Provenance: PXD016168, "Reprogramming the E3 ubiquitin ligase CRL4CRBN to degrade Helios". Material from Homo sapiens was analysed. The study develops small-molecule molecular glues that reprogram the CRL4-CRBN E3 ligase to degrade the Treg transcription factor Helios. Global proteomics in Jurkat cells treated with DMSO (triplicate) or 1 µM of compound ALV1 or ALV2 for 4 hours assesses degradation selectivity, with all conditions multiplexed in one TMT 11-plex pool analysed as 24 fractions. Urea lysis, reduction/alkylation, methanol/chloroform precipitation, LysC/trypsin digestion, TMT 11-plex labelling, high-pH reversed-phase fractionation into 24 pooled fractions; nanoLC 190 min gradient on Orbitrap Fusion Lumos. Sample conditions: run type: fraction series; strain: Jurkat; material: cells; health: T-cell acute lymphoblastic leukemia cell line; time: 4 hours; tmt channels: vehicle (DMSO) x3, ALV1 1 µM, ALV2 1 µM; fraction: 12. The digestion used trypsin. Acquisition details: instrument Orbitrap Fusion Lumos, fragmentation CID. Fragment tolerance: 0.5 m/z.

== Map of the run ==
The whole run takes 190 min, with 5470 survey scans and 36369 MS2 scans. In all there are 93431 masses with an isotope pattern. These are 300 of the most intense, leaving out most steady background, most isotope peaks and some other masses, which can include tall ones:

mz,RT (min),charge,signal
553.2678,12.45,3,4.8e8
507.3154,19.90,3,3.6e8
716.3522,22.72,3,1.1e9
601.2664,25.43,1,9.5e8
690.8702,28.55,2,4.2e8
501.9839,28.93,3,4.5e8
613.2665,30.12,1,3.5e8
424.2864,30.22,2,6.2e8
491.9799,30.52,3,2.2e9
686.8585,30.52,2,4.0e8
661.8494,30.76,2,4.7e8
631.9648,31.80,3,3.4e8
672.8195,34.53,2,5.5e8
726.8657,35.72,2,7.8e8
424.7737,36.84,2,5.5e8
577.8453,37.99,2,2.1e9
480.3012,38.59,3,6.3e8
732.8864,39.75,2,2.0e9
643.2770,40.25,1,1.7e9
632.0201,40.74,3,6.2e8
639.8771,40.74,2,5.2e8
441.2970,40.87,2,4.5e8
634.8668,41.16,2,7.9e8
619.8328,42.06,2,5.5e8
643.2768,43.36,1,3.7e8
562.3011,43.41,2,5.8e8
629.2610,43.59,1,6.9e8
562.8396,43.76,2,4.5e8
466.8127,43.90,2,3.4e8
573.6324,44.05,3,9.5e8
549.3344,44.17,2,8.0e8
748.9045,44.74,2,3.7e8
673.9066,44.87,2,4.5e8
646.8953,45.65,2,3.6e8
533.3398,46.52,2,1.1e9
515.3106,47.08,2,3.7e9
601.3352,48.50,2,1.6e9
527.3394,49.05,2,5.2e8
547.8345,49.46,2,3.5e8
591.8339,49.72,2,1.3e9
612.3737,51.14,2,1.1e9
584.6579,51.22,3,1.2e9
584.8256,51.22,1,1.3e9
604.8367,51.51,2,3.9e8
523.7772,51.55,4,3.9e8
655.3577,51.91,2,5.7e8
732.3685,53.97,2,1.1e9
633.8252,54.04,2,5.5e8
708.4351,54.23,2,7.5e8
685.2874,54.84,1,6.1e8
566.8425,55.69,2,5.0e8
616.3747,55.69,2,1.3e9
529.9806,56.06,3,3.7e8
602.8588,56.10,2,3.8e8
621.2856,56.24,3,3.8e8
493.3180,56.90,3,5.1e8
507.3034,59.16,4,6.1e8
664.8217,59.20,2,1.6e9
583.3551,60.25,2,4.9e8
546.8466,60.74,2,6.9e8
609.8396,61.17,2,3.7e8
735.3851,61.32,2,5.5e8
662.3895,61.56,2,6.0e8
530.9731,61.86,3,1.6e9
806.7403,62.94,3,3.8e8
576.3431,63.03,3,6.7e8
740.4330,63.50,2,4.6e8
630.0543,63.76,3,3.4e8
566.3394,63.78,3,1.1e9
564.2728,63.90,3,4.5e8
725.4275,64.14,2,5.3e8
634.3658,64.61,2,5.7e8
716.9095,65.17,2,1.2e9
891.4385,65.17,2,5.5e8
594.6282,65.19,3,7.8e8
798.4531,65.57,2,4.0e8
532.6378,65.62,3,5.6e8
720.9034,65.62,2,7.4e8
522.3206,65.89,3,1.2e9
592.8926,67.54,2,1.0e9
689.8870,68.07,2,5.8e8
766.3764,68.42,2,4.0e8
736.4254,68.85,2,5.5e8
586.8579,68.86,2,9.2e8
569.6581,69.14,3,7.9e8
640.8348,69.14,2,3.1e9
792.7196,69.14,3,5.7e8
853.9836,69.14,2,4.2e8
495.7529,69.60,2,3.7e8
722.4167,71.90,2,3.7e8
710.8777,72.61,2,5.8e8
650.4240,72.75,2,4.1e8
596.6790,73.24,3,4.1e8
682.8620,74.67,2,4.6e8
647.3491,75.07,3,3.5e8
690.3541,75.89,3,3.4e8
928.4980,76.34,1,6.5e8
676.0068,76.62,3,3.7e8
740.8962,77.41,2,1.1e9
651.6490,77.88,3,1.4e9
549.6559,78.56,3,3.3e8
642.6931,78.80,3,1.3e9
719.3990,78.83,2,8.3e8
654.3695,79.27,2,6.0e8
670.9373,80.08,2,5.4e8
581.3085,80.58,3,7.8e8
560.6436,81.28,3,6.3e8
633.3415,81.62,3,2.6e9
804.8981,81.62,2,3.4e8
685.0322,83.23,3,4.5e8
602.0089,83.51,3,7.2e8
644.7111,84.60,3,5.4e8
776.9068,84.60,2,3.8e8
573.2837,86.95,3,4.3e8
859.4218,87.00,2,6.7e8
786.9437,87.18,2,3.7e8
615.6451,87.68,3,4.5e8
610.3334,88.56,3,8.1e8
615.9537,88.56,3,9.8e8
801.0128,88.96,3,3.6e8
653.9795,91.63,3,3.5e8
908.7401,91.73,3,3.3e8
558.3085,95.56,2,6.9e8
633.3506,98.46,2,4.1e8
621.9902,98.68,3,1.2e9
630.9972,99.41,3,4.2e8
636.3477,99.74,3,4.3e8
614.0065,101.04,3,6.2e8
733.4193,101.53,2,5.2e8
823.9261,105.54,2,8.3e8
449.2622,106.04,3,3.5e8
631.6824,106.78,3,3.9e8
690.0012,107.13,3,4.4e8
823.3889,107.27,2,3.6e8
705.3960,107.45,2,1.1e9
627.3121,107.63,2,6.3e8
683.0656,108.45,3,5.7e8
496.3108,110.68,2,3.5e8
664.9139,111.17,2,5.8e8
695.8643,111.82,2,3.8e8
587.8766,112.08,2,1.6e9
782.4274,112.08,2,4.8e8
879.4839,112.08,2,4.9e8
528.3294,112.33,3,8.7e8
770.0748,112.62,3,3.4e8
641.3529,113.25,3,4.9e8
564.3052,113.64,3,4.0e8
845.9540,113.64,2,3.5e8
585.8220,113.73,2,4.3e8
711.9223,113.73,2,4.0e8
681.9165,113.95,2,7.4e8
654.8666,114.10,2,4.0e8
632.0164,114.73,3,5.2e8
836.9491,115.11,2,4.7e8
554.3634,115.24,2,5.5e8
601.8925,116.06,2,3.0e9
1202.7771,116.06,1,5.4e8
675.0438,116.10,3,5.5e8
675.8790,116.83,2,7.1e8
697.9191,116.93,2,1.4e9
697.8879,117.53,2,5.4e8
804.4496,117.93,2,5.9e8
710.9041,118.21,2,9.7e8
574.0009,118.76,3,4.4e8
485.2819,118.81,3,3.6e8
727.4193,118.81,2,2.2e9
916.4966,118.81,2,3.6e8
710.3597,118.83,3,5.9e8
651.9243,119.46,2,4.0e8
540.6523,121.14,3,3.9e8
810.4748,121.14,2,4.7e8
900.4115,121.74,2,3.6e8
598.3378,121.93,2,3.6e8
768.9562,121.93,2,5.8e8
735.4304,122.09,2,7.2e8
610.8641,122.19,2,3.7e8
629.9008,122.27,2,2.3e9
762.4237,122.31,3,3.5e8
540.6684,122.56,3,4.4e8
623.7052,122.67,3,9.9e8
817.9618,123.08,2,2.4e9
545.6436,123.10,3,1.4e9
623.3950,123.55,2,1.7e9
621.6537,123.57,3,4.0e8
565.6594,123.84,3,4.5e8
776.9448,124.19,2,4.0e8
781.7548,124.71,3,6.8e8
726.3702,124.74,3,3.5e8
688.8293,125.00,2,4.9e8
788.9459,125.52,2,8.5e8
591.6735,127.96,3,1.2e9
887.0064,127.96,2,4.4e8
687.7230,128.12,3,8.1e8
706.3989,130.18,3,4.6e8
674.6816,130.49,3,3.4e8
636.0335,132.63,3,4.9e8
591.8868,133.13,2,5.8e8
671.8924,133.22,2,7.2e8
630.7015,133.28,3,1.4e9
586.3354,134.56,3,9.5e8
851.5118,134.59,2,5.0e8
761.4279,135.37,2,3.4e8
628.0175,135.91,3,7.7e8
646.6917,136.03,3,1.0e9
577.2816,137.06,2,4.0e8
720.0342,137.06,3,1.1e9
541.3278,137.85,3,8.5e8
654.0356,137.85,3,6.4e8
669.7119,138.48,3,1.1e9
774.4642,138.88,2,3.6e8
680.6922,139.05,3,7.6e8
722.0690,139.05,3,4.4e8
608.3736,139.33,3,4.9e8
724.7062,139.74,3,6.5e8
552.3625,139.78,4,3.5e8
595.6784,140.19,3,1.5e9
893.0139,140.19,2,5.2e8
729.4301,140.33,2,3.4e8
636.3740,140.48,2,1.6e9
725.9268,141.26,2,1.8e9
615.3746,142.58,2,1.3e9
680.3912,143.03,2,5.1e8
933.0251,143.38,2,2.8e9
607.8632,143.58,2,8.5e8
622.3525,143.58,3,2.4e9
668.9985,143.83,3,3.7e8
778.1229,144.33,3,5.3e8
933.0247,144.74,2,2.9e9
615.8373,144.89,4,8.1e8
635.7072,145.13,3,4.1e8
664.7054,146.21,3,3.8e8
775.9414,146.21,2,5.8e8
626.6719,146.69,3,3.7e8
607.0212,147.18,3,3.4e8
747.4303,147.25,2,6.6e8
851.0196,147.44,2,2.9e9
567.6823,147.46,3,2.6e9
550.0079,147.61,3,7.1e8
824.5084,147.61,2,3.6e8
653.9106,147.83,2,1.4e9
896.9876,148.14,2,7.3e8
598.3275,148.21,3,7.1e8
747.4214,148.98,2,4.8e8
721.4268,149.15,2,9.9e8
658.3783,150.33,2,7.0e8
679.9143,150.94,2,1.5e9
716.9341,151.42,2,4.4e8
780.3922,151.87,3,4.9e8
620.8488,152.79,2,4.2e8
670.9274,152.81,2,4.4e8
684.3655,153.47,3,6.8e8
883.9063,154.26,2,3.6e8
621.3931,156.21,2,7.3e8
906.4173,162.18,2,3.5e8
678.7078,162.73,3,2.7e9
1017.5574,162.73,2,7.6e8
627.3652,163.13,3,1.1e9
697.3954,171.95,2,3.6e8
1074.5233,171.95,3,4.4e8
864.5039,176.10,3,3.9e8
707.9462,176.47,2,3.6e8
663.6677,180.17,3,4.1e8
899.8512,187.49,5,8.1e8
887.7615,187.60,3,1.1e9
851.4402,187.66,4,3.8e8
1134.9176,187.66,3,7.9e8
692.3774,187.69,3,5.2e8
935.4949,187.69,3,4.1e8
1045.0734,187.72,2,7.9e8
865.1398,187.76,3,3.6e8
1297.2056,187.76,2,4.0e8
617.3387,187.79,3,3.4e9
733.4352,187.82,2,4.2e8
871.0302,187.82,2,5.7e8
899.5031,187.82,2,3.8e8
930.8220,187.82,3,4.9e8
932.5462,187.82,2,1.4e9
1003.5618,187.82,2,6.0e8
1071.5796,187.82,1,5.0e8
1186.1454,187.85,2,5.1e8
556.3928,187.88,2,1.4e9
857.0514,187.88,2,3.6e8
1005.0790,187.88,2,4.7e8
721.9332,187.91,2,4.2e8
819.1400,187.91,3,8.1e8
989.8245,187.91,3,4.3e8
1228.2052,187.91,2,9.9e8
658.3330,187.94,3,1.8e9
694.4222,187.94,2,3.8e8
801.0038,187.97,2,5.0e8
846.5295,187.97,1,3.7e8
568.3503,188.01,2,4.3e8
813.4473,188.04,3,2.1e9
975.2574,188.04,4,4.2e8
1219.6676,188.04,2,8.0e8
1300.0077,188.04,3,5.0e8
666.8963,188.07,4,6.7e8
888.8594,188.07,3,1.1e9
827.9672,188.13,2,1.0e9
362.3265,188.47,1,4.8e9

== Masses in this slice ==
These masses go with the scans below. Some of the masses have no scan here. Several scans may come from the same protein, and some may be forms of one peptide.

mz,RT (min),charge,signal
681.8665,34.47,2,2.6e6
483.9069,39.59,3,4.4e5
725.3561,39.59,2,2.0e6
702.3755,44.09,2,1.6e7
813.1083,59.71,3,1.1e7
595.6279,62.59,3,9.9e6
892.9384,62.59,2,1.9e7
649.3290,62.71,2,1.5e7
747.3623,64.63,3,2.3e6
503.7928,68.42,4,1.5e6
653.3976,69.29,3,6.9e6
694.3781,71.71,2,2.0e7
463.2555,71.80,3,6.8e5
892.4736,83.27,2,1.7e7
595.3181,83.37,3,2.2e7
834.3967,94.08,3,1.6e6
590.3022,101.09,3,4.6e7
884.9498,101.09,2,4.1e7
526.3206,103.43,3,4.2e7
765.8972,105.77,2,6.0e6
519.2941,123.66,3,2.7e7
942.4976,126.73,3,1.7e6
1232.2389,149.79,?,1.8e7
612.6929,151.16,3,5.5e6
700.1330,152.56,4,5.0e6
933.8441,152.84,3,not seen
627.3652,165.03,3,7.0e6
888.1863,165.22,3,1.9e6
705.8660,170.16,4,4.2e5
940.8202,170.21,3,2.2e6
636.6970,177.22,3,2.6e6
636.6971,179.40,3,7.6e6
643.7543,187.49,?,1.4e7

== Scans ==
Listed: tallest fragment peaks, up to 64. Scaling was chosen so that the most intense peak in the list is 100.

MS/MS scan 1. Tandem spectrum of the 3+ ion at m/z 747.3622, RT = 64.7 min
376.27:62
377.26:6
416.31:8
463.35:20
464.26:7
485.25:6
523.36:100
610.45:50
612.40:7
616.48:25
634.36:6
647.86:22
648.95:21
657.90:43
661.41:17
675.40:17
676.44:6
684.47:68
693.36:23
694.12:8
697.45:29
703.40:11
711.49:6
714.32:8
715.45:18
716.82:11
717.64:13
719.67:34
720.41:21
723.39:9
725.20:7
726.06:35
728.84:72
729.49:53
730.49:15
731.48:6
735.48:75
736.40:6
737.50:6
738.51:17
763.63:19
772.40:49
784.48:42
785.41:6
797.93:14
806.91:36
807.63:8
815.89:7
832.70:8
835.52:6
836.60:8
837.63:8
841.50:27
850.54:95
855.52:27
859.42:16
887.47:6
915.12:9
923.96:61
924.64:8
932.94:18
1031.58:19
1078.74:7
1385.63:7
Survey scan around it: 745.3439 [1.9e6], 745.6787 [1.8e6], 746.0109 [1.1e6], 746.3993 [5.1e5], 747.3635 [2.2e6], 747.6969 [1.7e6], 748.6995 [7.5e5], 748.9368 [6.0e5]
Peak annotations: none made
Peptide call: no peptide assigned

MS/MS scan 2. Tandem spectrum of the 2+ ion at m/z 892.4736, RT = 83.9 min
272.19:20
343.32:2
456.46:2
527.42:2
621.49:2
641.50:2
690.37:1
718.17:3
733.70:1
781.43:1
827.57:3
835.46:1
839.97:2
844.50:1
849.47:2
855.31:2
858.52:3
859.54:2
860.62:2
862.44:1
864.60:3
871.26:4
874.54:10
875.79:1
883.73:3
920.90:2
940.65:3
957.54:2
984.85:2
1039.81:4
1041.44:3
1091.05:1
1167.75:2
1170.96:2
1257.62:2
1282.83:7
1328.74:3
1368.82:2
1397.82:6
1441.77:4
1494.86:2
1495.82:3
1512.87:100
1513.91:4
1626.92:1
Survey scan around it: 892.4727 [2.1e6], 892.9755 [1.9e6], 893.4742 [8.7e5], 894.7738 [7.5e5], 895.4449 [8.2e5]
Peak annotations: 272.19 is y2 | 1328.74 is y12 | 1441.77 is y13 | 343.32 is b1 | 456.46 is b2 | 527.42 is b3 | 641.50 is b4 | 827.57 is b6 | 940.65 is b7 | 1039.81 is b8 | 1167.75 is b9 | 1282.83 is b10 | 1397.82 is b11 | 1512.87 is b12 | 1494.86 is b12-H2O | 1495.82 is b12-NH3 | 883.73 is precursor-H2O²⁺ | 1513.91 is b12 M+1
Peptide call: (tmt)-ILANGEIVQDDDPR
Confidence in the match: 99%
Protein: Protein FAM241B (FAM241B, Q96D05)

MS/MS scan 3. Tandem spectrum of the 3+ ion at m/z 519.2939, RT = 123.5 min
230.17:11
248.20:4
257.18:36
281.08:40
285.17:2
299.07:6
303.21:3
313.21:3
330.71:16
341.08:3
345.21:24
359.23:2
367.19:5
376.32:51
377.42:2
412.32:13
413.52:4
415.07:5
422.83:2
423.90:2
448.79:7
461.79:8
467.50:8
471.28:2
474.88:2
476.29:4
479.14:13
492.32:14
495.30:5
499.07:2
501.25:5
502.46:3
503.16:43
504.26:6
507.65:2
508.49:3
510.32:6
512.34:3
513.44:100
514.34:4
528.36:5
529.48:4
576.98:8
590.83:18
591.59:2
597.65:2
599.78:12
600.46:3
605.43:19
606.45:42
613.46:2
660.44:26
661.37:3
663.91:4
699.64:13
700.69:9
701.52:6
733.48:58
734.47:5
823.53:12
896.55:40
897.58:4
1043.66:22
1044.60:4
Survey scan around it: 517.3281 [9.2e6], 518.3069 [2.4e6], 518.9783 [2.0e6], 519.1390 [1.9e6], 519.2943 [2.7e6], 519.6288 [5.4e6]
Peak annotations: 376.32 is y1 | 513.44 is y2 | 257.18 is y2²⁺ | 660.44 is y3 | 330.71 is y3²⁺ | 823.53 is y4 | 412.32 is y4²⁺ | 476.29 is y5²⁺ | 606.45 is y7²⁺ | 345.21 is b1 | 492.32 is b2 | 605.43 is b3 | 733.48 is b4 | 896.55 is b5 | 448.79 is b5²⁺ | 1043.66 is b6 | 590.83 is b7²⁺ | 377.42 is y1 M+1 | 514.34 is y2 M+1 | 661.37 is y3 M+1 | 734.47 is b4 M+1 | 897.58 is b5 M+1 | 1044.60 is b6 M+1
Peptide call: (tmt)-N(deam)FIQYFHK(tmt)
Confidence in the match: 99%
Protein: Eukaryotic translation initiation factor 3 subunit L (EIF3L, Q9Y262)

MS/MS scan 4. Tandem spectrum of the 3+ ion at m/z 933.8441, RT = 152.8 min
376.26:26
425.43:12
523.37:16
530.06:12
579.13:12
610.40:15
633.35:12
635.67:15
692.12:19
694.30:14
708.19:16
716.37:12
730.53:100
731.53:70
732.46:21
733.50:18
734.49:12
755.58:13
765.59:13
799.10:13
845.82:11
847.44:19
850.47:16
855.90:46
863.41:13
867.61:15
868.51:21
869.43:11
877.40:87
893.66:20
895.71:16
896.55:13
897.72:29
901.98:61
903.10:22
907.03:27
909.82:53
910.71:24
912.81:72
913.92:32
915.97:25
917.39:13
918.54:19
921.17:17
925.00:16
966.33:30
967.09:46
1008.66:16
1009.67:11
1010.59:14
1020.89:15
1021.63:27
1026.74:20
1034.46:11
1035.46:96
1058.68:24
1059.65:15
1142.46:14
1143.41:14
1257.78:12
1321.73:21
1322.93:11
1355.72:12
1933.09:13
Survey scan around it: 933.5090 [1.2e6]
Peak annotations: 376.26 is y1 | 633.35 is y3 | 730.53 is y4 | 867.61 is y5 | 579.13 is b8²⁺ | 635.67 is b9²⁺ | 692.12 is b10²⁺ | 845.82 is b12²⁺ | 909.82 is b13²⁺ | 966.33 is b14²⁺ | 1034.46 is b15²⁺ | 850.47 is y5-NH3 | 610.40 is b3-H2O | 895.71 is b6-H2O | 1010.59 is b7-NH3
Peptide call: (tmt)-RIEGEVNEILFC(cam)QLHPEQK(tmt) picked at isotope +2
Confidence in the match: 99%
Protein: eEF1A lysine and N-terminal methyltransferase (METTL13, Q8N6R0)

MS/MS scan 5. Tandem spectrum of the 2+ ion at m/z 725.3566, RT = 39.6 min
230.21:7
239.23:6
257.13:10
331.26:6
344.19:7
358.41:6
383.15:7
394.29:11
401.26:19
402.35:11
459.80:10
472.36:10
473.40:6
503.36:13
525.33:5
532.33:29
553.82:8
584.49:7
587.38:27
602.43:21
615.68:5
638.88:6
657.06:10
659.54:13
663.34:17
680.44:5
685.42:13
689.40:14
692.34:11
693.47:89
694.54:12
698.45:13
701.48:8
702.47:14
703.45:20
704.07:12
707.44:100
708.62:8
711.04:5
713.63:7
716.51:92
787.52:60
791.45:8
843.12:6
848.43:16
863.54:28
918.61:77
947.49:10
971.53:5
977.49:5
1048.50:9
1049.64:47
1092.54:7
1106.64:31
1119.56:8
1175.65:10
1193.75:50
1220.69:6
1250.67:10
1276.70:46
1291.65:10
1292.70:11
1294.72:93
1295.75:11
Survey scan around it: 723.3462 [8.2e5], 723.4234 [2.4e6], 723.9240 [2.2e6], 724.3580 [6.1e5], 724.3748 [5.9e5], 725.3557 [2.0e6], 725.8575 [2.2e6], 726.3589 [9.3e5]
Peak annotations: 257.13 is y2 | 344.19 is y3 | 401.26 is y4 | 532.33 is y5 | 663.34 is y6 | 791.45 is y8 | 848.43 is y9 | 947.49 is y10 | 1048.50 is y11 | 1119.56 is y12 | 331.26 is b1 | 402.35 is b2 | 503.36 is b3 | 602.43 is b4 | 659.54 is b5 | 787.52 is b7 | 918.61 is b8 | 1049.64 is b9 | 1106.64 is b10 | 1193.75 is b11 | 1294.72 is b12 | 239.23 is y2-H2O | 383.15 is y4-H2O | 584.49 is b4-H2O | 698.45 is b6-H2O | 1175.65 is b11-H2O | 1276.70 is b12-H2O | 1295.75 is b12 M+1
Peptide call: (tmt)-TATVGGAMMGSTH
Confidence in the match: 99%
Protein: Splicing factor 3B subunit 2 (SF3B2, Q13435)

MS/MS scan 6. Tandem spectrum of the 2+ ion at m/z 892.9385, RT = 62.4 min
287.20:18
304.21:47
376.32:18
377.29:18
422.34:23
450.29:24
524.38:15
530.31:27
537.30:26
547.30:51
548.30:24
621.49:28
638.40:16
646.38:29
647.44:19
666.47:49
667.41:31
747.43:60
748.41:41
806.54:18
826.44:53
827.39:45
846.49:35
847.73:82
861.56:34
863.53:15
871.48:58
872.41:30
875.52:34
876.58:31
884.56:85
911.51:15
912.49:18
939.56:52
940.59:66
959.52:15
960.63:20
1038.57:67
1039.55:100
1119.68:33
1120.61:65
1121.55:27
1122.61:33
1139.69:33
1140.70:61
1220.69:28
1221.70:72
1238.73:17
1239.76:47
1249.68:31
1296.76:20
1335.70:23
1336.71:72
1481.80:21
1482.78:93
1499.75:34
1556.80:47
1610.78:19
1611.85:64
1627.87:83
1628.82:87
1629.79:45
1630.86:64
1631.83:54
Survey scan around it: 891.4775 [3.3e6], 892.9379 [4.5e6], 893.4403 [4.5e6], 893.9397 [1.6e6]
Peak annotations: 304.21 is y2 | 547.30 is y5 | 646.38 is y6 | 747.43 is y7 | 846.49 is y8 | 959.52 is y9 | 1119.68 is y10 | 1335.70 is y12 | 287.20 is b1 | 450.29 is b2 | 537.30 is b3 | 666.47 is b4 | 826.44 is b5 | 939.56 is b6 | 1038.57 is b7 | 1139.69 is b8 | 1238.73 is b9 | 1481.80 is b12 | 1610.78 is b13 | 530.31 is y5-NH3 | 1220.69 is b9-H2O | 422.34 is a2 | 638.40 is a4 | 911.51 is a6 | 548.30 is y5 M+1
Peptide call: (tmt)-GYSEC(cam)IVTVGGEER
Confidence in the match: 99%
Protein: Gigaxonin (GAN, Q9H2C0)

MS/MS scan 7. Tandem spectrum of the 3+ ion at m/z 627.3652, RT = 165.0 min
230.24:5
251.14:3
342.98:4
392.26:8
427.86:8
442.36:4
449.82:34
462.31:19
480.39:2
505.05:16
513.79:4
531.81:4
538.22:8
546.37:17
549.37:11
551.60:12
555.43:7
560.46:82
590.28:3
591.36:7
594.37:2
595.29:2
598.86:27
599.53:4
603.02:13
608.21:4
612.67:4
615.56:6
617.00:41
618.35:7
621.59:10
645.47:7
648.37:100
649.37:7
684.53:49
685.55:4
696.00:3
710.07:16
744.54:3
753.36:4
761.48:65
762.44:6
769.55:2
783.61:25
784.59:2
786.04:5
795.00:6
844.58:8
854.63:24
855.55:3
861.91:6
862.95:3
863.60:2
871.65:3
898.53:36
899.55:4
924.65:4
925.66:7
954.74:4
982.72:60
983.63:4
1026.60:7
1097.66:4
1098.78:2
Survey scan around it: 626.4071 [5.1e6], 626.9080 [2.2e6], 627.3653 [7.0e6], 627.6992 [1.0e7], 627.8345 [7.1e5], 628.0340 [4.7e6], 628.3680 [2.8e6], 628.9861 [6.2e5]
Peak annotations: 462.31 is y4 | 591.36 is y5 | 648.37 is y6 | 761.48 is y7 | 898.53 is y8 | 449.82 is y8²⁺ | 1026.60 is y9 | 513.79 is y9²⁺ | 1097.66 is y10 | 549.37 is y10²⁺ | 598.86 is y11²⁺ | 769.55 is y14²⁺ | 442.36 is b2 | 555.43 is b3 | 684.53 is b4 | 783.61 is b5 | 392.26 is b5²⁺ | 854.63 is b6 | 427.86 is b6²⁺ | 982.72 is b7 | 560.46 is b8²⁺ | 617.00 is b9²⁺ | 645.47 is b10²⁺ | 710.07 is b11²⁺ | 505.05 is y9-H2O²⁺ | 551.60 is b8-H2O²⁺ | 621.59 is precursor-H2O³⁺ | 649.37 is y6 M+1 | 685.55 is b4 M+1 | 762.44 is y7 M+1 | 784.59 is b5 M+1 | 855.55 is b6 M+1 | 899.55 is y8 M+1 | 983.63 is b7 M+1 | 1098.78 is y10 M+1
Peptide call: (tmt)-LVLEVAQHLGESTVR
Confidence in the match: 99%
Protein: ATP synthase F(1) complex subunit beta, mitochondrial (ATP5F1B, P06576)

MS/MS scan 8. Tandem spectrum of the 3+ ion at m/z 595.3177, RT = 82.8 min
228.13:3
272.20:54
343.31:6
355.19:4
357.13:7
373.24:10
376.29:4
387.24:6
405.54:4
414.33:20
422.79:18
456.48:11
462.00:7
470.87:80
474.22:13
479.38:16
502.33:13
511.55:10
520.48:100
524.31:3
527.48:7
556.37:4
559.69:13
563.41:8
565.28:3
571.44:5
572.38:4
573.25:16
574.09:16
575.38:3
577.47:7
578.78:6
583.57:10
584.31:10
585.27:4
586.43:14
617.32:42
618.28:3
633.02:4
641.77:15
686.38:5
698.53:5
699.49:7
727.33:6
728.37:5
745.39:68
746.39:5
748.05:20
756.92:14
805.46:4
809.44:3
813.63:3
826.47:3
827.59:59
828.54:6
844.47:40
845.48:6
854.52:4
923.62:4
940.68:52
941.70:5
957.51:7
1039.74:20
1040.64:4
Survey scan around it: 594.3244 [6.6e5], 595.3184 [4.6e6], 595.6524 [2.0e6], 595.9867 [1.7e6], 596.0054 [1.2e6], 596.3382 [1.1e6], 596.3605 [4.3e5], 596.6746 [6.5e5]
The same neutral mass as scan 2, in a different charge state. The peaks in common include scan 2's b1, b2, b3, b6, b7, b8 and y2.
Peak annotations: 272.20 is y2 | 387.24 is y3 | 502.33 is y4 | 617.32 is y5 | 745.39 is y6 | 373.24 is y6²⁺ | 844.47 is y7 | 422.79 is y7²⁺ | 957.51 is y8 | 479.38 is y8²⁺ | 343.31 is b1 | 456.48 is b2 | 527.48 is b3 | 698.53 is b5 | 827.59 is b6 | 940.68 is b7 | 470.87 is b7²⁺ | 1039.74 is b8 | 520.48 is b8²⁺ | 584.31 is b9²⁺ | 641.77 is b10²⁺ | 699.49 is b11²⁺ | 756.92 is b12²⁺ | 805.46 is b13²⁺ | 826.47 is y7-H2O | 923.62 is b7-NH3 | 511.55 is b8-H2O²⁺ | 748.05 is b12-H2O²⁺ | 618.28 is y5 M+1 | 746.39 is y6 M+1 | 828.54 is b6 M+1 | 845.48 is y7 M+1 | 941.70 is b7 M+1 | 1040.64 is b8 M+1
Peptide call: (tmt)-ILANGEIVQDDDPR
Confidence in the match: 99%
Protein: Protein FAM241B (FAM241B, Q96D05)

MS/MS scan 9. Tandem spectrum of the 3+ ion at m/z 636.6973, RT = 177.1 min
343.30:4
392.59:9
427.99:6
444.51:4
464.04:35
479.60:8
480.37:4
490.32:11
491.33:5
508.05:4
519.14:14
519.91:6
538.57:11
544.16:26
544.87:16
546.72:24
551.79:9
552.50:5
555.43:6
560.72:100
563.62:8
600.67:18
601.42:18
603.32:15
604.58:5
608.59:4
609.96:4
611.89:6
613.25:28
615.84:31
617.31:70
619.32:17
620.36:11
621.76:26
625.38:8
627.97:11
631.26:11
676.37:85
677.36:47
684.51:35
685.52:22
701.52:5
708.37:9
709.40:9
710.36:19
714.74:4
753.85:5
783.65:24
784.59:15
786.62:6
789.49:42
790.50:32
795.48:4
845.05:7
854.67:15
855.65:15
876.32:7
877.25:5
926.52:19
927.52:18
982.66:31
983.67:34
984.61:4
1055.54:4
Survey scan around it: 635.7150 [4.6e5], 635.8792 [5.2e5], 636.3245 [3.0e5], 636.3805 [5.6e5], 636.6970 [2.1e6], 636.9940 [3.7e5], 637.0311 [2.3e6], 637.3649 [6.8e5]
Compared with scan 7, this peptide measures about 28.00 Da heavier. Shared peaks include that scan's b3, b4, b6, b7, b8²⁺, b9²⁺ and b11²⁺. Moved by the same mass: scan 7's y4 to 490.32, y5 to 619.32, y6 to 676.37, y7 to 789.49, y8 to 926.52.
Peak annotations: 490.32 is y4 | 619.32 is y5 | 676.37 is y6 | 789.49 is y7 | 926.52 is y8 | 464.04 is y8²⁺ | 563.62 is y10²⁺ | 613.25 is y11²⁺ | 343.30 is b1 | 555.43 is b3 | 684.51 is b4 | 854.67 is b6 | 982.66 is b7 | 560.72 is b8²⁺ | 617.31 is b9²⁺ | 710.36 is b11²⁺ | 601.42 is y5-H2O | 783.65 is y14²⁺ or b5
Peptide call: (tmt)-LVLEVAQHLGEST(fo)VR
Confidence in the match: 50%
Other candidates: (tmt)-LVLEVAQHLGES(fo)TVR (confidence 35%)
Same sequence; the site is what is uncertain.
Protein: ATP synthase F(1) complex subunit beta, mitochondrial (ATP5F1B, P06576)

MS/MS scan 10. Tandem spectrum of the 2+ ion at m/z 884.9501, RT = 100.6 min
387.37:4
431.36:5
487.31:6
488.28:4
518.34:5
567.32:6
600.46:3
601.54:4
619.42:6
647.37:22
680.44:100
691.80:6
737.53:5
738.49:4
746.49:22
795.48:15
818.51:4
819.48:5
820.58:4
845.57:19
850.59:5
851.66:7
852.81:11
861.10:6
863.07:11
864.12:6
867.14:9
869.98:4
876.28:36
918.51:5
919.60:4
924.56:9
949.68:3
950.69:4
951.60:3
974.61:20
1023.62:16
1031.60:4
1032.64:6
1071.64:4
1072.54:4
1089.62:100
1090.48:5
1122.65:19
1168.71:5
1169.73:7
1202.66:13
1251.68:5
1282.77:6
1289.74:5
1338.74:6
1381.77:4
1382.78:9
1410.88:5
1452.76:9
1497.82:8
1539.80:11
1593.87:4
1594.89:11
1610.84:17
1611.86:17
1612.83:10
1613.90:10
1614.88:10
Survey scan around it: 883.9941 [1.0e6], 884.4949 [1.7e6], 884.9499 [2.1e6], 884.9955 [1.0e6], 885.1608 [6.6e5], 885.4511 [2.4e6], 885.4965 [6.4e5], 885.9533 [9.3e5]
Peak annotations: 567.32 is y5 | 680.44 is y6 | 795.48 is y7 | 924.56 is y8 | 1023.62 is y9 | 1122.65 is y10 | 1251.68 is y11 | 1338.74 is y12 | 1452.76 is y13 | 431.36 is b2 | 518.34 is b3 | 647.37 is b4 | 746.49 is b5 | 845.57 is b6 | 974.61 is b7 | 1089.62 is b8 | 1202.66 is b9 | 1289.74 is b10 | 1594.89 is b13 | 1071.64 is b8-H2O | 1072.54 is b8-NH3 | 619.42 is a4 | 876.28 is precursor-H2O²⁺ | 1090.48 is b8 M+1
Peptide call: (tmt)-SNSEVVEDISTGFR
Confidence in the match: 99%
Protein: Tyrosine-protein kinase ITK/TSK (ITK, Q08881)

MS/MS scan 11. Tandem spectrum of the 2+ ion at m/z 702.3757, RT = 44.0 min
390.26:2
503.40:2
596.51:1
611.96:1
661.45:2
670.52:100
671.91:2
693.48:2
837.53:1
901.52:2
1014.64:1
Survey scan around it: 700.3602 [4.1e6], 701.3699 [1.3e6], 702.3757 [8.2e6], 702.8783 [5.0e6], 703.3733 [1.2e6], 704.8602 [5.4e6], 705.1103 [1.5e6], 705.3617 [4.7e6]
Peak annotations: 596.51 is y3 | 390.26 is b1 | 503.40 is b2 | 661.45 is b4
Peptide call: (tmt)-C(cam)ISAM(ox)GYK(tmt)
Confidence in the match: 90%
Protein: Leupaxin (LPXN, O60711)

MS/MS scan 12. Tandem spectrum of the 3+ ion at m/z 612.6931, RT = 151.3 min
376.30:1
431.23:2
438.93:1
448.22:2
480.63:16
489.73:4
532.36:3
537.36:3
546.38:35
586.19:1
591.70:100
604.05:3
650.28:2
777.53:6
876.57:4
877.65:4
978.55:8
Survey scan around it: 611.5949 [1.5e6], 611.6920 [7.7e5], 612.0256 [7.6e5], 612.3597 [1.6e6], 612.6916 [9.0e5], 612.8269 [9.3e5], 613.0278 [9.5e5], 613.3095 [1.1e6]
Peak annotations: 480.63 is y9²⁺ | 876.57 is b6
Peptide call: (tmt)-IPPPELPPDLPPPAR picked at isotope +1
Confidence in the match: 60%
Protein: DENN domain-containing protein 4B (DENND4B, O75064), if the peptide is right

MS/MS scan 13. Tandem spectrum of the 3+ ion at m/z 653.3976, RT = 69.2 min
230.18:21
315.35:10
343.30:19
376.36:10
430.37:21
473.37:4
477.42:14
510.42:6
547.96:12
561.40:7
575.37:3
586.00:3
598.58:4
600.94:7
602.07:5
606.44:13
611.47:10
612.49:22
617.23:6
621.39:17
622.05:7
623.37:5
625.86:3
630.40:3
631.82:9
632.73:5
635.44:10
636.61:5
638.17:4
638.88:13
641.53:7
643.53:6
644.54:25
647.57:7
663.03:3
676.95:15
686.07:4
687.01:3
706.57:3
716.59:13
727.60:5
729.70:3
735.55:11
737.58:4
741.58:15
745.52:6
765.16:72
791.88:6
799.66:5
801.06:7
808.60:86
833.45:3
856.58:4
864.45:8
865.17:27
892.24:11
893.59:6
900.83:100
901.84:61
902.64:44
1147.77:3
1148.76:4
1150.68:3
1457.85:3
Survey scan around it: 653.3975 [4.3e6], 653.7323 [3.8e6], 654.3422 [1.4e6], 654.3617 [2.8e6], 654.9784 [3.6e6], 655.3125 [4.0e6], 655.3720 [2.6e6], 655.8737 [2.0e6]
Peak annotations: 376.36 is y1 | 477.42 is y2 | 606.44 is y3 | 735.55 is y4 | 864.45 is y5 | 611.47 is y6²⁺ | 716.59 is y8²⁺ | 765.16 is y9²⁺ | 808.60 is y10²⁺ | 343.30 is b1 | 430.37 is b2 | 737.58 is b5 | 547.96 is b6²⁺ | 612.49 is b7²⁺ | 676.95 is b8²⁺ | 741.58 is b9²⁺ | 799.66 is y10-H2O²⁺ | 315.35 is a1
Peptide call: (tmt)-ISPPIK(tmt)EEETK(tmt)
Confidence in the match: 99%
Protein: Zinc finger CCCH domain-containing protein 14 (ZC3H14, Q6PJT7)

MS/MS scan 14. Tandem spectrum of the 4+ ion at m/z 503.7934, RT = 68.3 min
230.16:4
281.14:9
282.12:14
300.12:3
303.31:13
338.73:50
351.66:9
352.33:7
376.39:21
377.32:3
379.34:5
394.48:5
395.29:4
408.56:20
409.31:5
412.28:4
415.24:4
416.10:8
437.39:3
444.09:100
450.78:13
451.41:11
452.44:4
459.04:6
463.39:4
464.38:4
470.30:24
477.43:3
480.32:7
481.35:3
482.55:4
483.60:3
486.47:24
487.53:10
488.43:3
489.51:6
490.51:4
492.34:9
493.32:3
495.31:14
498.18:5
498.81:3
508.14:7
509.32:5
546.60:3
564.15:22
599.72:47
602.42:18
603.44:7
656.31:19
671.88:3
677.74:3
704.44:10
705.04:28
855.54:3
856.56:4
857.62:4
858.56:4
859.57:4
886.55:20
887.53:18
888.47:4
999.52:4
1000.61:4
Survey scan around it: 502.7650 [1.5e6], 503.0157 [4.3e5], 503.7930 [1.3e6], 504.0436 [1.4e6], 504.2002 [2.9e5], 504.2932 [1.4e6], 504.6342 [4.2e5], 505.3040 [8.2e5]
Peak annotations: 376.39 is y1 | 602.42 is y3 | 564.15 is y8²⁺ | 599.72 is y9²⁺ | 656.31 is y10²⁺ | 704.44 is y11²⁺ | 470.30 is y11³⁺ | 409.31 is b4 | 303.31 is b6²⁺ | 351.66 is b7²⁺ | 408.56 is b8²⁺ | 886.55 is b9 | 444.09 is b9²⁺ | 999.52 is b10 | 377.32 is y1 M+1 | 603.44 is y3 M+1
Peptide call: HEAAVPPLAIPSARPEK(tmt)
Confidence in the match: 99%
Protein: Zinc finger CCCH domain-containing protein 14 (ZC3H14, Q6PJT7)

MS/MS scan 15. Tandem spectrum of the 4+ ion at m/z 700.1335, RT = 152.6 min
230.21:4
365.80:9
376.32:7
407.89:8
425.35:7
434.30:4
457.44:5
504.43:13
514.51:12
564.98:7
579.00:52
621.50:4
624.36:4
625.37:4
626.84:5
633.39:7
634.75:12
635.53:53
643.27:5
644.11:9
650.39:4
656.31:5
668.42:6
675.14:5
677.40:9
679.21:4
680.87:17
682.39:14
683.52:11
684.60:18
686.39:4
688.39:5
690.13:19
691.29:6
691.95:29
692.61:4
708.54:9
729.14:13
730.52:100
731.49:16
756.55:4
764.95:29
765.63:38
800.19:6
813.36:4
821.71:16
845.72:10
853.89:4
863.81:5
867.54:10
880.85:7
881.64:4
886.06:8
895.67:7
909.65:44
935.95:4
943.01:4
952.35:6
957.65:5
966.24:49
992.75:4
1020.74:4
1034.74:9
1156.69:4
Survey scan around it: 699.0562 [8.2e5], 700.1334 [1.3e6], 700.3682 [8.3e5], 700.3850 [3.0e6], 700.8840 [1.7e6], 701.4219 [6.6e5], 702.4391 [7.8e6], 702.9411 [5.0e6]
Peak annotations: 376.32 is y1 | 504.43 is y2 | 633.39 is y3 | 730.52 is y4 | 365.80 is y4²⁺ | 867.54 is y5 | 434.30 is y5²⁺ | 708.54 is y9²⁺ | 764.95 is y10²⁺ | 821.71 is y11²⁺ | 886.06 is y12²⁺ | 943.01 is y13²⁺ | 992.75 is y14²⁺ | 407.89 is b5²⁺ | 457.44 is b6²⁺ | 514.51 is b7²⁺ | 1156.69 is b8 | 579.00 is b8²⁺ | 635.53 is b9²⁺ | 691.95 is b10²⁺ | 845.72 is b12²⁺ | 909.65 is b13²⁺ | 966.24 is b14²⁺ | 1034.74 is b15²⁺ | 690.13 is b15³⁺ | 668.42 is b4-NH3 | 895.67 is b6-H2O | 731.49 is y4 M+1
Peptide call: (tmt)-RIEGEVNEILFC(cam)QLHPEQK(tmt)
Confidence in the match: 99%
Protein: eEF1A lysine and N-terminal methyltransferase (METTL13, Q8N6R0)

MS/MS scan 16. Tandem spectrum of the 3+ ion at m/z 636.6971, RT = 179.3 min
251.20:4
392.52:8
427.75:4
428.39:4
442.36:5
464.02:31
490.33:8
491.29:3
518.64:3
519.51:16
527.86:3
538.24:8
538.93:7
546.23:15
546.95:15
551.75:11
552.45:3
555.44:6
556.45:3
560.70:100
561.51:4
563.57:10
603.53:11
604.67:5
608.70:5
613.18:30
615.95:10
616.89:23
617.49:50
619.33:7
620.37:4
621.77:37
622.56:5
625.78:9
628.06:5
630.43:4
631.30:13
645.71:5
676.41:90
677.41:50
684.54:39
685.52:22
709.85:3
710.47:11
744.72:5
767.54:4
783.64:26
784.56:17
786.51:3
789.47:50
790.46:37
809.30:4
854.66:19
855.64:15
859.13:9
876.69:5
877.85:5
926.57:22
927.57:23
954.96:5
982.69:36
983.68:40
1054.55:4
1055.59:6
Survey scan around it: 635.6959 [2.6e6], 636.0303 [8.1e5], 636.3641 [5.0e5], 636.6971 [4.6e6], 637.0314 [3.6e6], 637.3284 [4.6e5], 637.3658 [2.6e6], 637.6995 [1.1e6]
Compared with scan 7, the neutral mass is about 28.00 Da heavier. Recurring here: that scan's b2, b3, b4, b6, b7, b8²⁺, b9²⁺ and b10²⁺. Shifted by that mass: that scan's y4 to 490.33, y5 to 619.33, y6 to 676.41, y7 to 789.47, y8 to 926.57.
Peak annotations: 490.33 is y4 | 619.33 is y5 | 676.41 is y6 | 789.47 is y7 | 926.57 is y8 | 464.02 is y8²⁺ | 1054.55 is y9 | 527.86 is y9²⁺ | 563.57 is y10²⁺ | 613.18 is y11²⁺ | 442.36 is b2 | 555.44 is b3 | 684.54 is b4 | 854.66 is b6 | 982.69 is b7 | 560.70 is b8²⁺ | 616.89 is b9²⁺ | 645.71 is b10²⁺ | 767.54 is b12²⁺ | 783.64 is b5 or y14²⁺ | 491.29 is y4 M+1 | 620.37 is y5 M+1 | 685.52 is b4 M+1
Peptide call: (tmt)-LVLEVAQHLGES(fo)TVR
Confidence in the match: 70%
Other candidates: (tmt)-LVLEVAQHLGEST(fo)VR (confidence 20%)
Same sequence; the site is what is uncertain.
Protein: ATP synthase F(1) complex subunit beta, mitochondrial (ATP5F1B, P06576)

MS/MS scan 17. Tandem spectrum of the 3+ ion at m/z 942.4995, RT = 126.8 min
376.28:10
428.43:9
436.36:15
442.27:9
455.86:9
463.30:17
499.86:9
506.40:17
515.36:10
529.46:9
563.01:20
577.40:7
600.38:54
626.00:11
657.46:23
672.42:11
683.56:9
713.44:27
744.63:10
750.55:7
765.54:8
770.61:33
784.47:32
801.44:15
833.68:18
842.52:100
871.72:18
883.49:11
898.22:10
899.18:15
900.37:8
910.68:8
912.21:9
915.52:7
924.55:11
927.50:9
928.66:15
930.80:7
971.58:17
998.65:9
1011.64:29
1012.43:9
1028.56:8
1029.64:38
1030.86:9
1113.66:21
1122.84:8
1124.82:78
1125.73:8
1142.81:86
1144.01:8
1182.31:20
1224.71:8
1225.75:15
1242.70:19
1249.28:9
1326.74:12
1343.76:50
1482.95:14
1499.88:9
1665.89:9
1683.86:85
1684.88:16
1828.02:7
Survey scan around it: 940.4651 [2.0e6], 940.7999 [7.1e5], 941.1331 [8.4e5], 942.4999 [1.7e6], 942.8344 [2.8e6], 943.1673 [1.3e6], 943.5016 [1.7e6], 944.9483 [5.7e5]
Peak annotations: 376.28 is y3 | 463.30 is y4 | 600.38 is y5 | 713.44 is y6 | 784.47 is y7 | 883.49 is y8 | 998.65 is y9 | 499.86 is y9²⁺ | 1113.66 is y10 | 1242.70 is y11 | 1343.76 is y12 | 672.42 is y12²⁺ | 1499.88 is y14 | 750.55 is y14²⁺ | 1683.86 is y16 | 842.52 is y16²⁺ | 899.18 is y17²⁺ | 1028.56 is y20²⁺ | 1249.28 is y24²⁺ | 428.43 is b2 | 529.46 is b3 | 657.46 is b4 | 770.61 is b5 | 871.72 is b6 | 436.36 is b6²⁺ | 928.66 is b7 | 1029.64 is b8 | 515.36 is b8²⁺ | 1142.81 is b9 | 1482.95 is b13 | 1828.02 is b16 | 1182.31 is b21²⁺ | 1225.75 is b22²⁺ | 1224.71 is y11-H2O | 1665.89 is y16-H2O | 910.68 is b7-H2O | 1011.64 is b8-H2O | 1124.82 is b9-H2O | 683.56 is b12-H2O²⁺ | 1684.88 is y16 M+1
Peptide call: (tmt)-VVTQLTGTLPSGVTEDDVAIHSNSR
Confidence in the match: 99%
Protein: BCAS3 microtubule associated cell migration factor (BCAS3, Q9H6U6)

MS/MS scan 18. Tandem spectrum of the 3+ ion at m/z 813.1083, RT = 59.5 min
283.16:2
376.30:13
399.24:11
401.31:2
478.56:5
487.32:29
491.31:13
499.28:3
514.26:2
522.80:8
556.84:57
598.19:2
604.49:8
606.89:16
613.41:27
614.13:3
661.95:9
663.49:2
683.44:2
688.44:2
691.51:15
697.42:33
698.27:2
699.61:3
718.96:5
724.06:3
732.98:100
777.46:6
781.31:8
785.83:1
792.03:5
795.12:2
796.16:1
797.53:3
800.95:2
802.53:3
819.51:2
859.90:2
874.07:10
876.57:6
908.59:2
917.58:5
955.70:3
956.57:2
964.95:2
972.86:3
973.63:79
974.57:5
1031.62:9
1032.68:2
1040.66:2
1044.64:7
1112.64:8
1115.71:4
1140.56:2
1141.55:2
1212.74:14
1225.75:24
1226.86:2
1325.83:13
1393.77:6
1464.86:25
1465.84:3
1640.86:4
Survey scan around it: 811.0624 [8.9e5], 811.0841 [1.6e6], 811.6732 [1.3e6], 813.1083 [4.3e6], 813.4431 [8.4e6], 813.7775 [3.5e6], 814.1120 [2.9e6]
Peak annotations: 376.30 is y1 | 491.31 is y2 | 604.49 is y3 | 691.51 is y4 | 819.51 is y5 | 876.57 is y6 | 973.63 is y7 | 487.32 is y7²⁺ | 1044.64 is y8 | 522.80 is y8²⁺ | 1115.71 is y9 | 1212.74 is y10 | 606.89 is y10²⁺ | 1325.83 is y11 | 663.49 is y11²⁺ | 1640.86 is y14 | 514.26 is b2 | 797.53 is b5 | 399.24 is b5²⁺ | 499.28 is b7²⁺ | 1112.64 is b8 | 556.84 is b8²⁺ | 1225.75 is b9 | 613.41 is b9²⁺ | 661.95 is b10²⁺ | 1393.77 is b11 | 697.42 is b11²⁺ | 1464.86 is b12 | 732.98 is b12²⁺ | 781.31 is b13²⁺ | 874.07 is b15²⁺ | 917.58 is b16²⁺ | 802.53 is y5-NH3 | 955.70 is y7-H2O | 724.06 is b12-H2O²⁺ | 800.95 is b14-H2O²⁺ | 1031.62 is b18²⁺ or y18-H2O²⁺ | 974.57 is y7 M+1 | 1226.86 is b9 M+1 | 1465.84 is b12 M+1
Peptide call: (tmt)-QRPADAEDLPAAPGQSIDK(tmt)
Confidence in the match: 95%
Protein: eEF1A lysine and N-terminal methyltransferase (METTL13, Q8N6R0)

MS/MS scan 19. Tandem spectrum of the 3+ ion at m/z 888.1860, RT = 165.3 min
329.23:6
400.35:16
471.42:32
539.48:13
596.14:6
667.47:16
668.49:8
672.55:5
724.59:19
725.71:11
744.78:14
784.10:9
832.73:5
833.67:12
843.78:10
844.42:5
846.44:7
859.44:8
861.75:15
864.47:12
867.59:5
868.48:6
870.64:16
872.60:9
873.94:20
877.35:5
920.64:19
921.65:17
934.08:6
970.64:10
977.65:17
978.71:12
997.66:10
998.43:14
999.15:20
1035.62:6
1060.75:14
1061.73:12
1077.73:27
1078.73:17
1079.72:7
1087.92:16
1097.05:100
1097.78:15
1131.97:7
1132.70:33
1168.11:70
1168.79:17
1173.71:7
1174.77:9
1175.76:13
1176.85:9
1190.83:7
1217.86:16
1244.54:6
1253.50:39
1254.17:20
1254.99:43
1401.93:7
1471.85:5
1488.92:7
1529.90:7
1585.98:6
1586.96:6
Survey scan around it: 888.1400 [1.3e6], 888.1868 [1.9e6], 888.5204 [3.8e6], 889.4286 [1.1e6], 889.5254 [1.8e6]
Peak annotations: 1077.73 is y10 | 539.48 is y10²⁺ | 1190.83 is y11 | 596.14 is y11²⁺ | 744.78 is y14²⁺ | 843.78 is y16²⁺ | 998.43 is y20²⁺ | 1097.05 is y22²⁺ | 1168.11 is y24²⁺ | 329.23 is b1 | 400.35 is b2 | 471.42 is b3 | 667.47 is b5 | 724.59 is b6 | 920.64 is b8 | 977.65 is b9 | 1175.76 is b11 | 1585.98 is b15 | 1173.71 is y11-NH3 | 1087.92 is y22-H2O²⁺ | 668.49 is b5 M+1 | 725.71 is b6 M+1 | 978.71 is b9 M+1 | 1078.73 is y10 M+1 | 1176.85 is b11 M+1 | 1586.96 is b15 M+1
Peptide call: (tmt)-VAAPVGPVGPTPTVLPMGAPVPRPR
Confidence in the match: 99%
Protein: Splicing factor 3B subunit 2 (SF3B2, Q13435)

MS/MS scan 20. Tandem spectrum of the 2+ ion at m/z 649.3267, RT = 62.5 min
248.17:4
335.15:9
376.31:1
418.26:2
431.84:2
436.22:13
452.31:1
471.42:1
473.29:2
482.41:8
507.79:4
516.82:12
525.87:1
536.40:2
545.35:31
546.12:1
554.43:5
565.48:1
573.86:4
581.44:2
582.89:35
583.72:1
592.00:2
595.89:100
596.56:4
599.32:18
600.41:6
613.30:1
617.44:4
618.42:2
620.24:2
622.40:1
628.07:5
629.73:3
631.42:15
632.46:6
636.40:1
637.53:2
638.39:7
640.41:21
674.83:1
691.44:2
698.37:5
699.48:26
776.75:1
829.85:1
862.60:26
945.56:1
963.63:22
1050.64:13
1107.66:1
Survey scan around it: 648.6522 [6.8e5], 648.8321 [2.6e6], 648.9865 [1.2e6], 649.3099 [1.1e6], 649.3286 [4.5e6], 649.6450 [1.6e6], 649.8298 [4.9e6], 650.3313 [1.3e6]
Peak annotations: 248.17 is y3 | 335.15 is y4 | 436.22 is y5 | 599.32 is y6 | 698.37 is y7 | 600.41 is b3 | 699.48 is b4 | 862.60 is b5 | 963.63 is b6 | 1050.64 is b7 | 1107.66 is b8 | 640.41 is precursor-H2O²⁺
Peptide call: (tmt)-QLEVYTSGGD
Confidence in the match: 99%
Protein: Eukaryotic translation initiation factor 3 subunit L (EIF3L, Q9Y262)

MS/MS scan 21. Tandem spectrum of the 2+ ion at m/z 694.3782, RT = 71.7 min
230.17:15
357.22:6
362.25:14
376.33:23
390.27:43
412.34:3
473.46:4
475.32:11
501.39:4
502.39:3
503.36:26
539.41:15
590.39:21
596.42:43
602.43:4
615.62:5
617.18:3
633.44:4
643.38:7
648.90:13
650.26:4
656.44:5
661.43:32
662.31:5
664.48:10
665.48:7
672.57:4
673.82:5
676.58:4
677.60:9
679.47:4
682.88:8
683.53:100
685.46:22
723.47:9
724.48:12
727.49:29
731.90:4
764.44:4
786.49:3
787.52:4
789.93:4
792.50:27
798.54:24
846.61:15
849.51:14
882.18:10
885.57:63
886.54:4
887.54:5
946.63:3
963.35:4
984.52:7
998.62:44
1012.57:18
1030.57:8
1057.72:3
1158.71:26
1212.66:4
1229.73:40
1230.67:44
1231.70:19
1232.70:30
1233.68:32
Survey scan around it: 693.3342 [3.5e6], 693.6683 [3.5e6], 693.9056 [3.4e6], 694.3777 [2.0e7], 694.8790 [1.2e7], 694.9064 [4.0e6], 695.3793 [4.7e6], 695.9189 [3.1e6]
Compared with scan 11, the neutral mass is about 16.00 Da lighter. The peaks in common include that scan's b1, b2, b4 and y3.
Peak annotations: 376.33 is y1 | 539.41 is y2 | 596.42 is y3 | 727.49 is y4 | 798.54 is y5 | 885.57 is y6 | 998.62 is y7 | 390.27 is b1 | 503.36 is b2 | 590.39 is b3 | 661.43 is b4 | 792.50 is b5 | 849.51 is b6 | 1012.57 is b7 | 643.38 is b4-H2O | 362.25 is a1 | 475.32 is a2 | 633.44 is a4 | 764.44 is a5 | 984.52 is a7 | 685.46 is precursor-H2O²⁺ | 662.31 is b4 M+1 | 886.54 is y6 M+1
Peptide call: (tmt)-C(cam)ISAMGYK(tmt)
Confidence in the match: 99%
Protein: Leupaxin (LPXN, O60711)

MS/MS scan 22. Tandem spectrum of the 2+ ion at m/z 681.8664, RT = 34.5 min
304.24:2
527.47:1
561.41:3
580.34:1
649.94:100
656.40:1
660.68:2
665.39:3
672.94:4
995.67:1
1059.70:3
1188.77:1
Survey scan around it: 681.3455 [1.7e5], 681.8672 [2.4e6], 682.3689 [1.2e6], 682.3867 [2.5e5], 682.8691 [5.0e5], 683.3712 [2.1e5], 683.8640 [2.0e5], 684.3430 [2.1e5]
Peak annotations: 304.24 is y2 | 561.41 is y4 | 527.47 is b3 | 1059.70 is b7 | 1188.77 is b8 | 672.94 is precursor-H2O²⁺
Peptide call: (tmt)-ALLM(ox)QQEER
Confidence in the match: 90%
Protein: Splicing factor 3B subunit 2 (SF3B2, Q13435)

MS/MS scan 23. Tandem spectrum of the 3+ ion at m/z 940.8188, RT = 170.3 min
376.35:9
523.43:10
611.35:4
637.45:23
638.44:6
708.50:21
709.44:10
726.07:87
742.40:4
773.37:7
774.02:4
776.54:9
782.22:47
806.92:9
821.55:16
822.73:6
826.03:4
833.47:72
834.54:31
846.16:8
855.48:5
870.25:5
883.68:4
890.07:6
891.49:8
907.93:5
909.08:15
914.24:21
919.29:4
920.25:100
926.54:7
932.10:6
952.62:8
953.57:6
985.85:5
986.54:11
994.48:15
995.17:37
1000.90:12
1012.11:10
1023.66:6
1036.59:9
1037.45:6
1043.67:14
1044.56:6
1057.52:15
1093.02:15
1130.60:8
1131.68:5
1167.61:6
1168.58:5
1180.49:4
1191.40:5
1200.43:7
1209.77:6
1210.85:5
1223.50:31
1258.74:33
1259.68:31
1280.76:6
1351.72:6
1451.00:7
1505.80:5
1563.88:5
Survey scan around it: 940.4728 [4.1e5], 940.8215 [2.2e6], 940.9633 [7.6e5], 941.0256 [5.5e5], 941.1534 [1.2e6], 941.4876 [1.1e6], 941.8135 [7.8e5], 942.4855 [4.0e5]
Peak annotations: 376.35 is y1 | 523.43 is y2 | 637.45 is y3 | 708.50 is y4 | 821.55 is y5 | 952.62 is y6 | 1023.66 is y7 | 1209.77 is y9 | 782.22 is y12²⁺ | 846.16 is y13²⁺ | 994.48 is y16²⁺ | 833.47 is b5 | 1043.67 is b7 | 1130.60 is b8 | 1258.74 is b9 | 742.40 is b11²⁺ | 1000.90 is b16²⁺ | 1093.02 is b18²⁺ | 1223.50 is b20²⁺ | 826.03 is b13-H2O²⁺ | 638.44 is y3 M+1 | 709.44 is y4 M+1 | 822.73 is y5 M+1 | 834.54 is b5 M+1 | 953.57 is y6 M+1 | 1044.56 is b7 M+1 | 1131.68 is b8 M+1 | 1210.85 is y9 M+1 | 1259.68 is b9 M+1
Peptide call: (tmt)-EC(cam)SNIPLSQPQQGEAMLANFK(tmt)
Confidence in the match: 99%
Protein: Gigaxonin (GAN, Q9H2C0)

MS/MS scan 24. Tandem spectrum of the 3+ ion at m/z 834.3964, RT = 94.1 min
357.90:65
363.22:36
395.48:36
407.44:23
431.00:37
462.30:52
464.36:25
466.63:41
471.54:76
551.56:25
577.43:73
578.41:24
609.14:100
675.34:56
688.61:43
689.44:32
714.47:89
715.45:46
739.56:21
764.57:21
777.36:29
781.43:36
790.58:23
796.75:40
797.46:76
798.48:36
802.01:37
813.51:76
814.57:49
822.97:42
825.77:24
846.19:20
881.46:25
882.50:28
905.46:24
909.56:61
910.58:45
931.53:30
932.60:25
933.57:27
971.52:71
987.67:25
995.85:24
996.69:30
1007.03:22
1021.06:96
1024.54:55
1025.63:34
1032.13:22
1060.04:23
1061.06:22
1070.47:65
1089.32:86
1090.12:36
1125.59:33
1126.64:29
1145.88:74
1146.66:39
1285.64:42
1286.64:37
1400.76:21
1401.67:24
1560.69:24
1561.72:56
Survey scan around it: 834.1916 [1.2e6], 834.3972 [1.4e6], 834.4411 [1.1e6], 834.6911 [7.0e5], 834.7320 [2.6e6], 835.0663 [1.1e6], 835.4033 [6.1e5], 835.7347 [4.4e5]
Peak annotations: 363.22 is y3 | 462.30 is y4 | 675.34 is y6 | 909.56 is y8 | 1024.54 is y9 | 1125.59 is y10 | 1285.64 is y11 | 1400.76 is y12 | 1560.69 is y13 | 464.36 is b2 | 577.43 is b3 | 714.47 is b4 | 357.90 is b4²⁺ | 813.51 is b5 | 407.44 is b5²⁺ | 471.54 is b6²⁺ | 551.56 is b7²⁺ | 739.56 is b10²⁺ | 796.75 is b11²⁺ | 1070.47 is b16²⁺ | 578.41 is b3 M+1 | 715.45 is b4 M+1 | 814.57 is b5 M+1 | 910.58 is y8 M+1 | 1025.63 is y9 M+1 | 1126.64 is y10 M+1 | 1286.64 is y11 M+1
Peptide call: (tmt)-AYLHVQC(cam)DC(cam)TDSFNVVSTR
Confidence in the match: 99%
Protein: Calpain-15 (CAPN15, O75808)

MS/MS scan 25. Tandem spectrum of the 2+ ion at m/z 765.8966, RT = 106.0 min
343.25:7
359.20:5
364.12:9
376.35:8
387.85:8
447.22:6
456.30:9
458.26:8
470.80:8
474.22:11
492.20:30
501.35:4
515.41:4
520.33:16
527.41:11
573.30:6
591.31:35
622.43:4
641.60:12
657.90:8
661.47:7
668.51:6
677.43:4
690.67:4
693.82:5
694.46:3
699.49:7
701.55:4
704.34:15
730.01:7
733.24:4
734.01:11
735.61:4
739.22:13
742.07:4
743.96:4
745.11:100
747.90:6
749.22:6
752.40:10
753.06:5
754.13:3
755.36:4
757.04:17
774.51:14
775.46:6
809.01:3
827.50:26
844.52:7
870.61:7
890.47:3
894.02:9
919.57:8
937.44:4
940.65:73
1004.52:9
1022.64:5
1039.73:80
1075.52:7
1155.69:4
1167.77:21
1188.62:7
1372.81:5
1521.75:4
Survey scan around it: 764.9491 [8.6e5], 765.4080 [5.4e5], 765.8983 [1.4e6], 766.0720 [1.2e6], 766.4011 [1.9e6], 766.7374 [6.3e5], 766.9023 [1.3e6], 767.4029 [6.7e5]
Against scan 8, the neutral mass is about 253.15 Da lighter. The peaks in common include that scan's b1, b2, b3, b6, b7 and b8. Moved by the same mass: scan 8's y5 to 364.12 (y3 here), y6 to 492.20 (y4 here), y7 to 591.31 (y5 here), y8 to 704.34 (y6 here).
Peak annotations: 364.12 is y3 | 492.20 is y4 | 591.31 is y5 | 704.34 is y6 | 890.47 is y8 | 1004.52 is y9 | 1075.52 is y10 | 1188.62 is y11 | 343.25 is b1 | 456.30 is b2 | 527.41 is b3 | 641.60 is b4 | 827.50 is b6 | 940.65 is b7 | 1039.73 is b8 | 1167.77 is b9 | 474.22 is y4-H2O | 573.30 is y5-H2O | 1022.64 is b8-NH3 | 757.04 is precursor-H2O²⁺
Peptide call: (tmt)-ILANGEIVQDDD
Confidence in the match: 99%
Protein: Protein FAM241B (FAM241B, Q96D05)

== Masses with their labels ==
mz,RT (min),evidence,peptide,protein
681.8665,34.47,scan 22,(tmt)-ALLM(ox)QQEER,SF3B2
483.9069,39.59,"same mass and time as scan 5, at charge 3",(tmt)-TATVGGAMMGSTH,SF3B2
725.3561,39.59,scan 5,(tmt)-TATVGGAMMGSTH,SF3B2
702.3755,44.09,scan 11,(tmt)-C(cam)ISAM(ox)GYK(tmt),LPXN
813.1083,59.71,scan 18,(tmt)-QRPADAEDLPAAPGQSIDK(tmt),METTL13
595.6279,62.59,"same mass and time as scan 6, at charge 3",(tmt)-GYSEC(cam)IVTVGGEER,GAN
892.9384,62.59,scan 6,(tmt)-GYSEC(cam)IVTVGGEER,GAN
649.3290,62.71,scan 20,(tmt)-QLEVYTSGGD,EIF3L
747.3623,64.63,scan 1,unlabelled,-
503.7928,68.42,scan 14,HEAAVPPLAIPSARPEK(tmt),ZC3H14
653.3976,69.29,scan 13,(tmt)-ISPPIK(tmt)EEETK(tmt),ZC3H14
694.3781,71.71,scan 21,(tmt)-C(cam)ISAMGYK(tmt),LPXN
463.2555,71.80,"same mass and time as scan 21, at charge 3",(tmt)-C(cam)ISAMGYK(tmt),LPXN
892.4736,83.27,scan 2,(tmt)-ILANGEIVQDDDPR,FAM241B
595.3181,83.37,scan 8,(tmt)-ILANGEIVQDDDPR,FAM241B
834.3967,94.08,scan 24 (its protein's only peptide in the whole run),(tmt)-AYLHVQC(cam)DC(cam)TDSFNVVSTR,CAPN15 (rests on one peptide)
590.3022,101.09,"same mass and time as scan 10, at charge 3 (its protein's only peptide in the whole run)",(tmt)-SNSEVVEDISTGFR,ITK (rests on one peptide)
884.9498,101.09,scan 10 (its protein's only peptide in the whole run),(tmt)-SNSEVVEDISTGFR,ITK (rests on one peptide)
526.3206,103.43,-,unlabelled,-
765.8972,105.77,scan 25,(tmt)-ILANGEIVQDDD,FAM241B
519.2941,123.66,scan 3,(tmt)-N(deam)FIQYFHK(tmt),EIF3L
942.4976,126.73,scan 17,(tmt)-VVTQLTGTLPSGVTEDDVAIHSNSR,BCAS3
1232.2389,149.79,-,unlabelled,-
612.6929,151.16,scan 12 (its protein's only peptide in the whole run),(tmt)-IPPPELPPDLPPPAR picked at isotope +1 (uncertain),"DENND4B, if the peptide is right (rests on one peptide)"
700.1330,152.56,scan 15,(tmt)-RIEGEVNEILFC(cam)QLHPEQK(tmt),METTL13
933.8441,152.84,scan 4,(tmt)-RIEGEVNEILFC(cam)QLHPEQK(tmt) picked at isotope +2,METTL13
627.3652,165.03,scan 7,(tmt)-LVLEVAQHLGESTVR,ATP5F1B
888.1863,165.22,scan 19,(tmt)-VAAPVGPVGPTPTVLPMGAPVPRPR,SF3B2
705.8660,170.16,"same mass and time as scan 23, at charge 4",(tmt)-EC(cam)SNIPLSQPQQGEAMLANFK(tmt),GAN
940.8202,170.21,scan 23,(tmt)-EC(cam)SNIPLSQPQQGEAMLANFK(tmt),GAN
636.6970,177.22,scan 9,(tmt)-LVLEVAQHLGEST(fo)VR (site uncertain),ATP5F1B
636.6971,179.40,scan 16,(tmt)-LVLEVAQHLGES(fo)TVR (site uncertain),ATP5F1B
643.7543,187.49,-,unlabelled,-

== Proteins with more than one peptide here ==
- Scans 2, 8 and 25: 2 peptides of Protein FAM241B (FAM241B, Q96D05). These scans cover residues 4-17 of its 121 residues.
- Scans 3 and 20: 2 peptides of Eukaryotic translation initiation factor 3 subunit L (EIF3L, Q9Y262). These scans cover residues 54-61 and 243-252 of its 564 residues.
- Scans 4, 15 and 18: 2 peptides of eEF1A lysine and N-terminal methyltransferase (METTL13, Q8N6R0). These scans cover residues 448-466 and 641-659 of its 699 residues.
- Scans 5, 19 and 22: 3 peptides of Splicing factor 3B subunit 2 (SF3B2, Q13435). These scans cover residues 155-163, 223-247 and 792-804 of its 895 residues.
- Scans 6 and 23: 2 peptides of Gigaxonin (GAN, Q9H2C0). These scans cover residues 247-267 and 270-283 of its 597 residues.
- Scans 13 and 14: 2 peptides of Zinc finger CCCH domain-containing protein 14 (ZC3H14, Q6PJT7). These scans cover residues 110-126 and 408-418 of its 736 residues.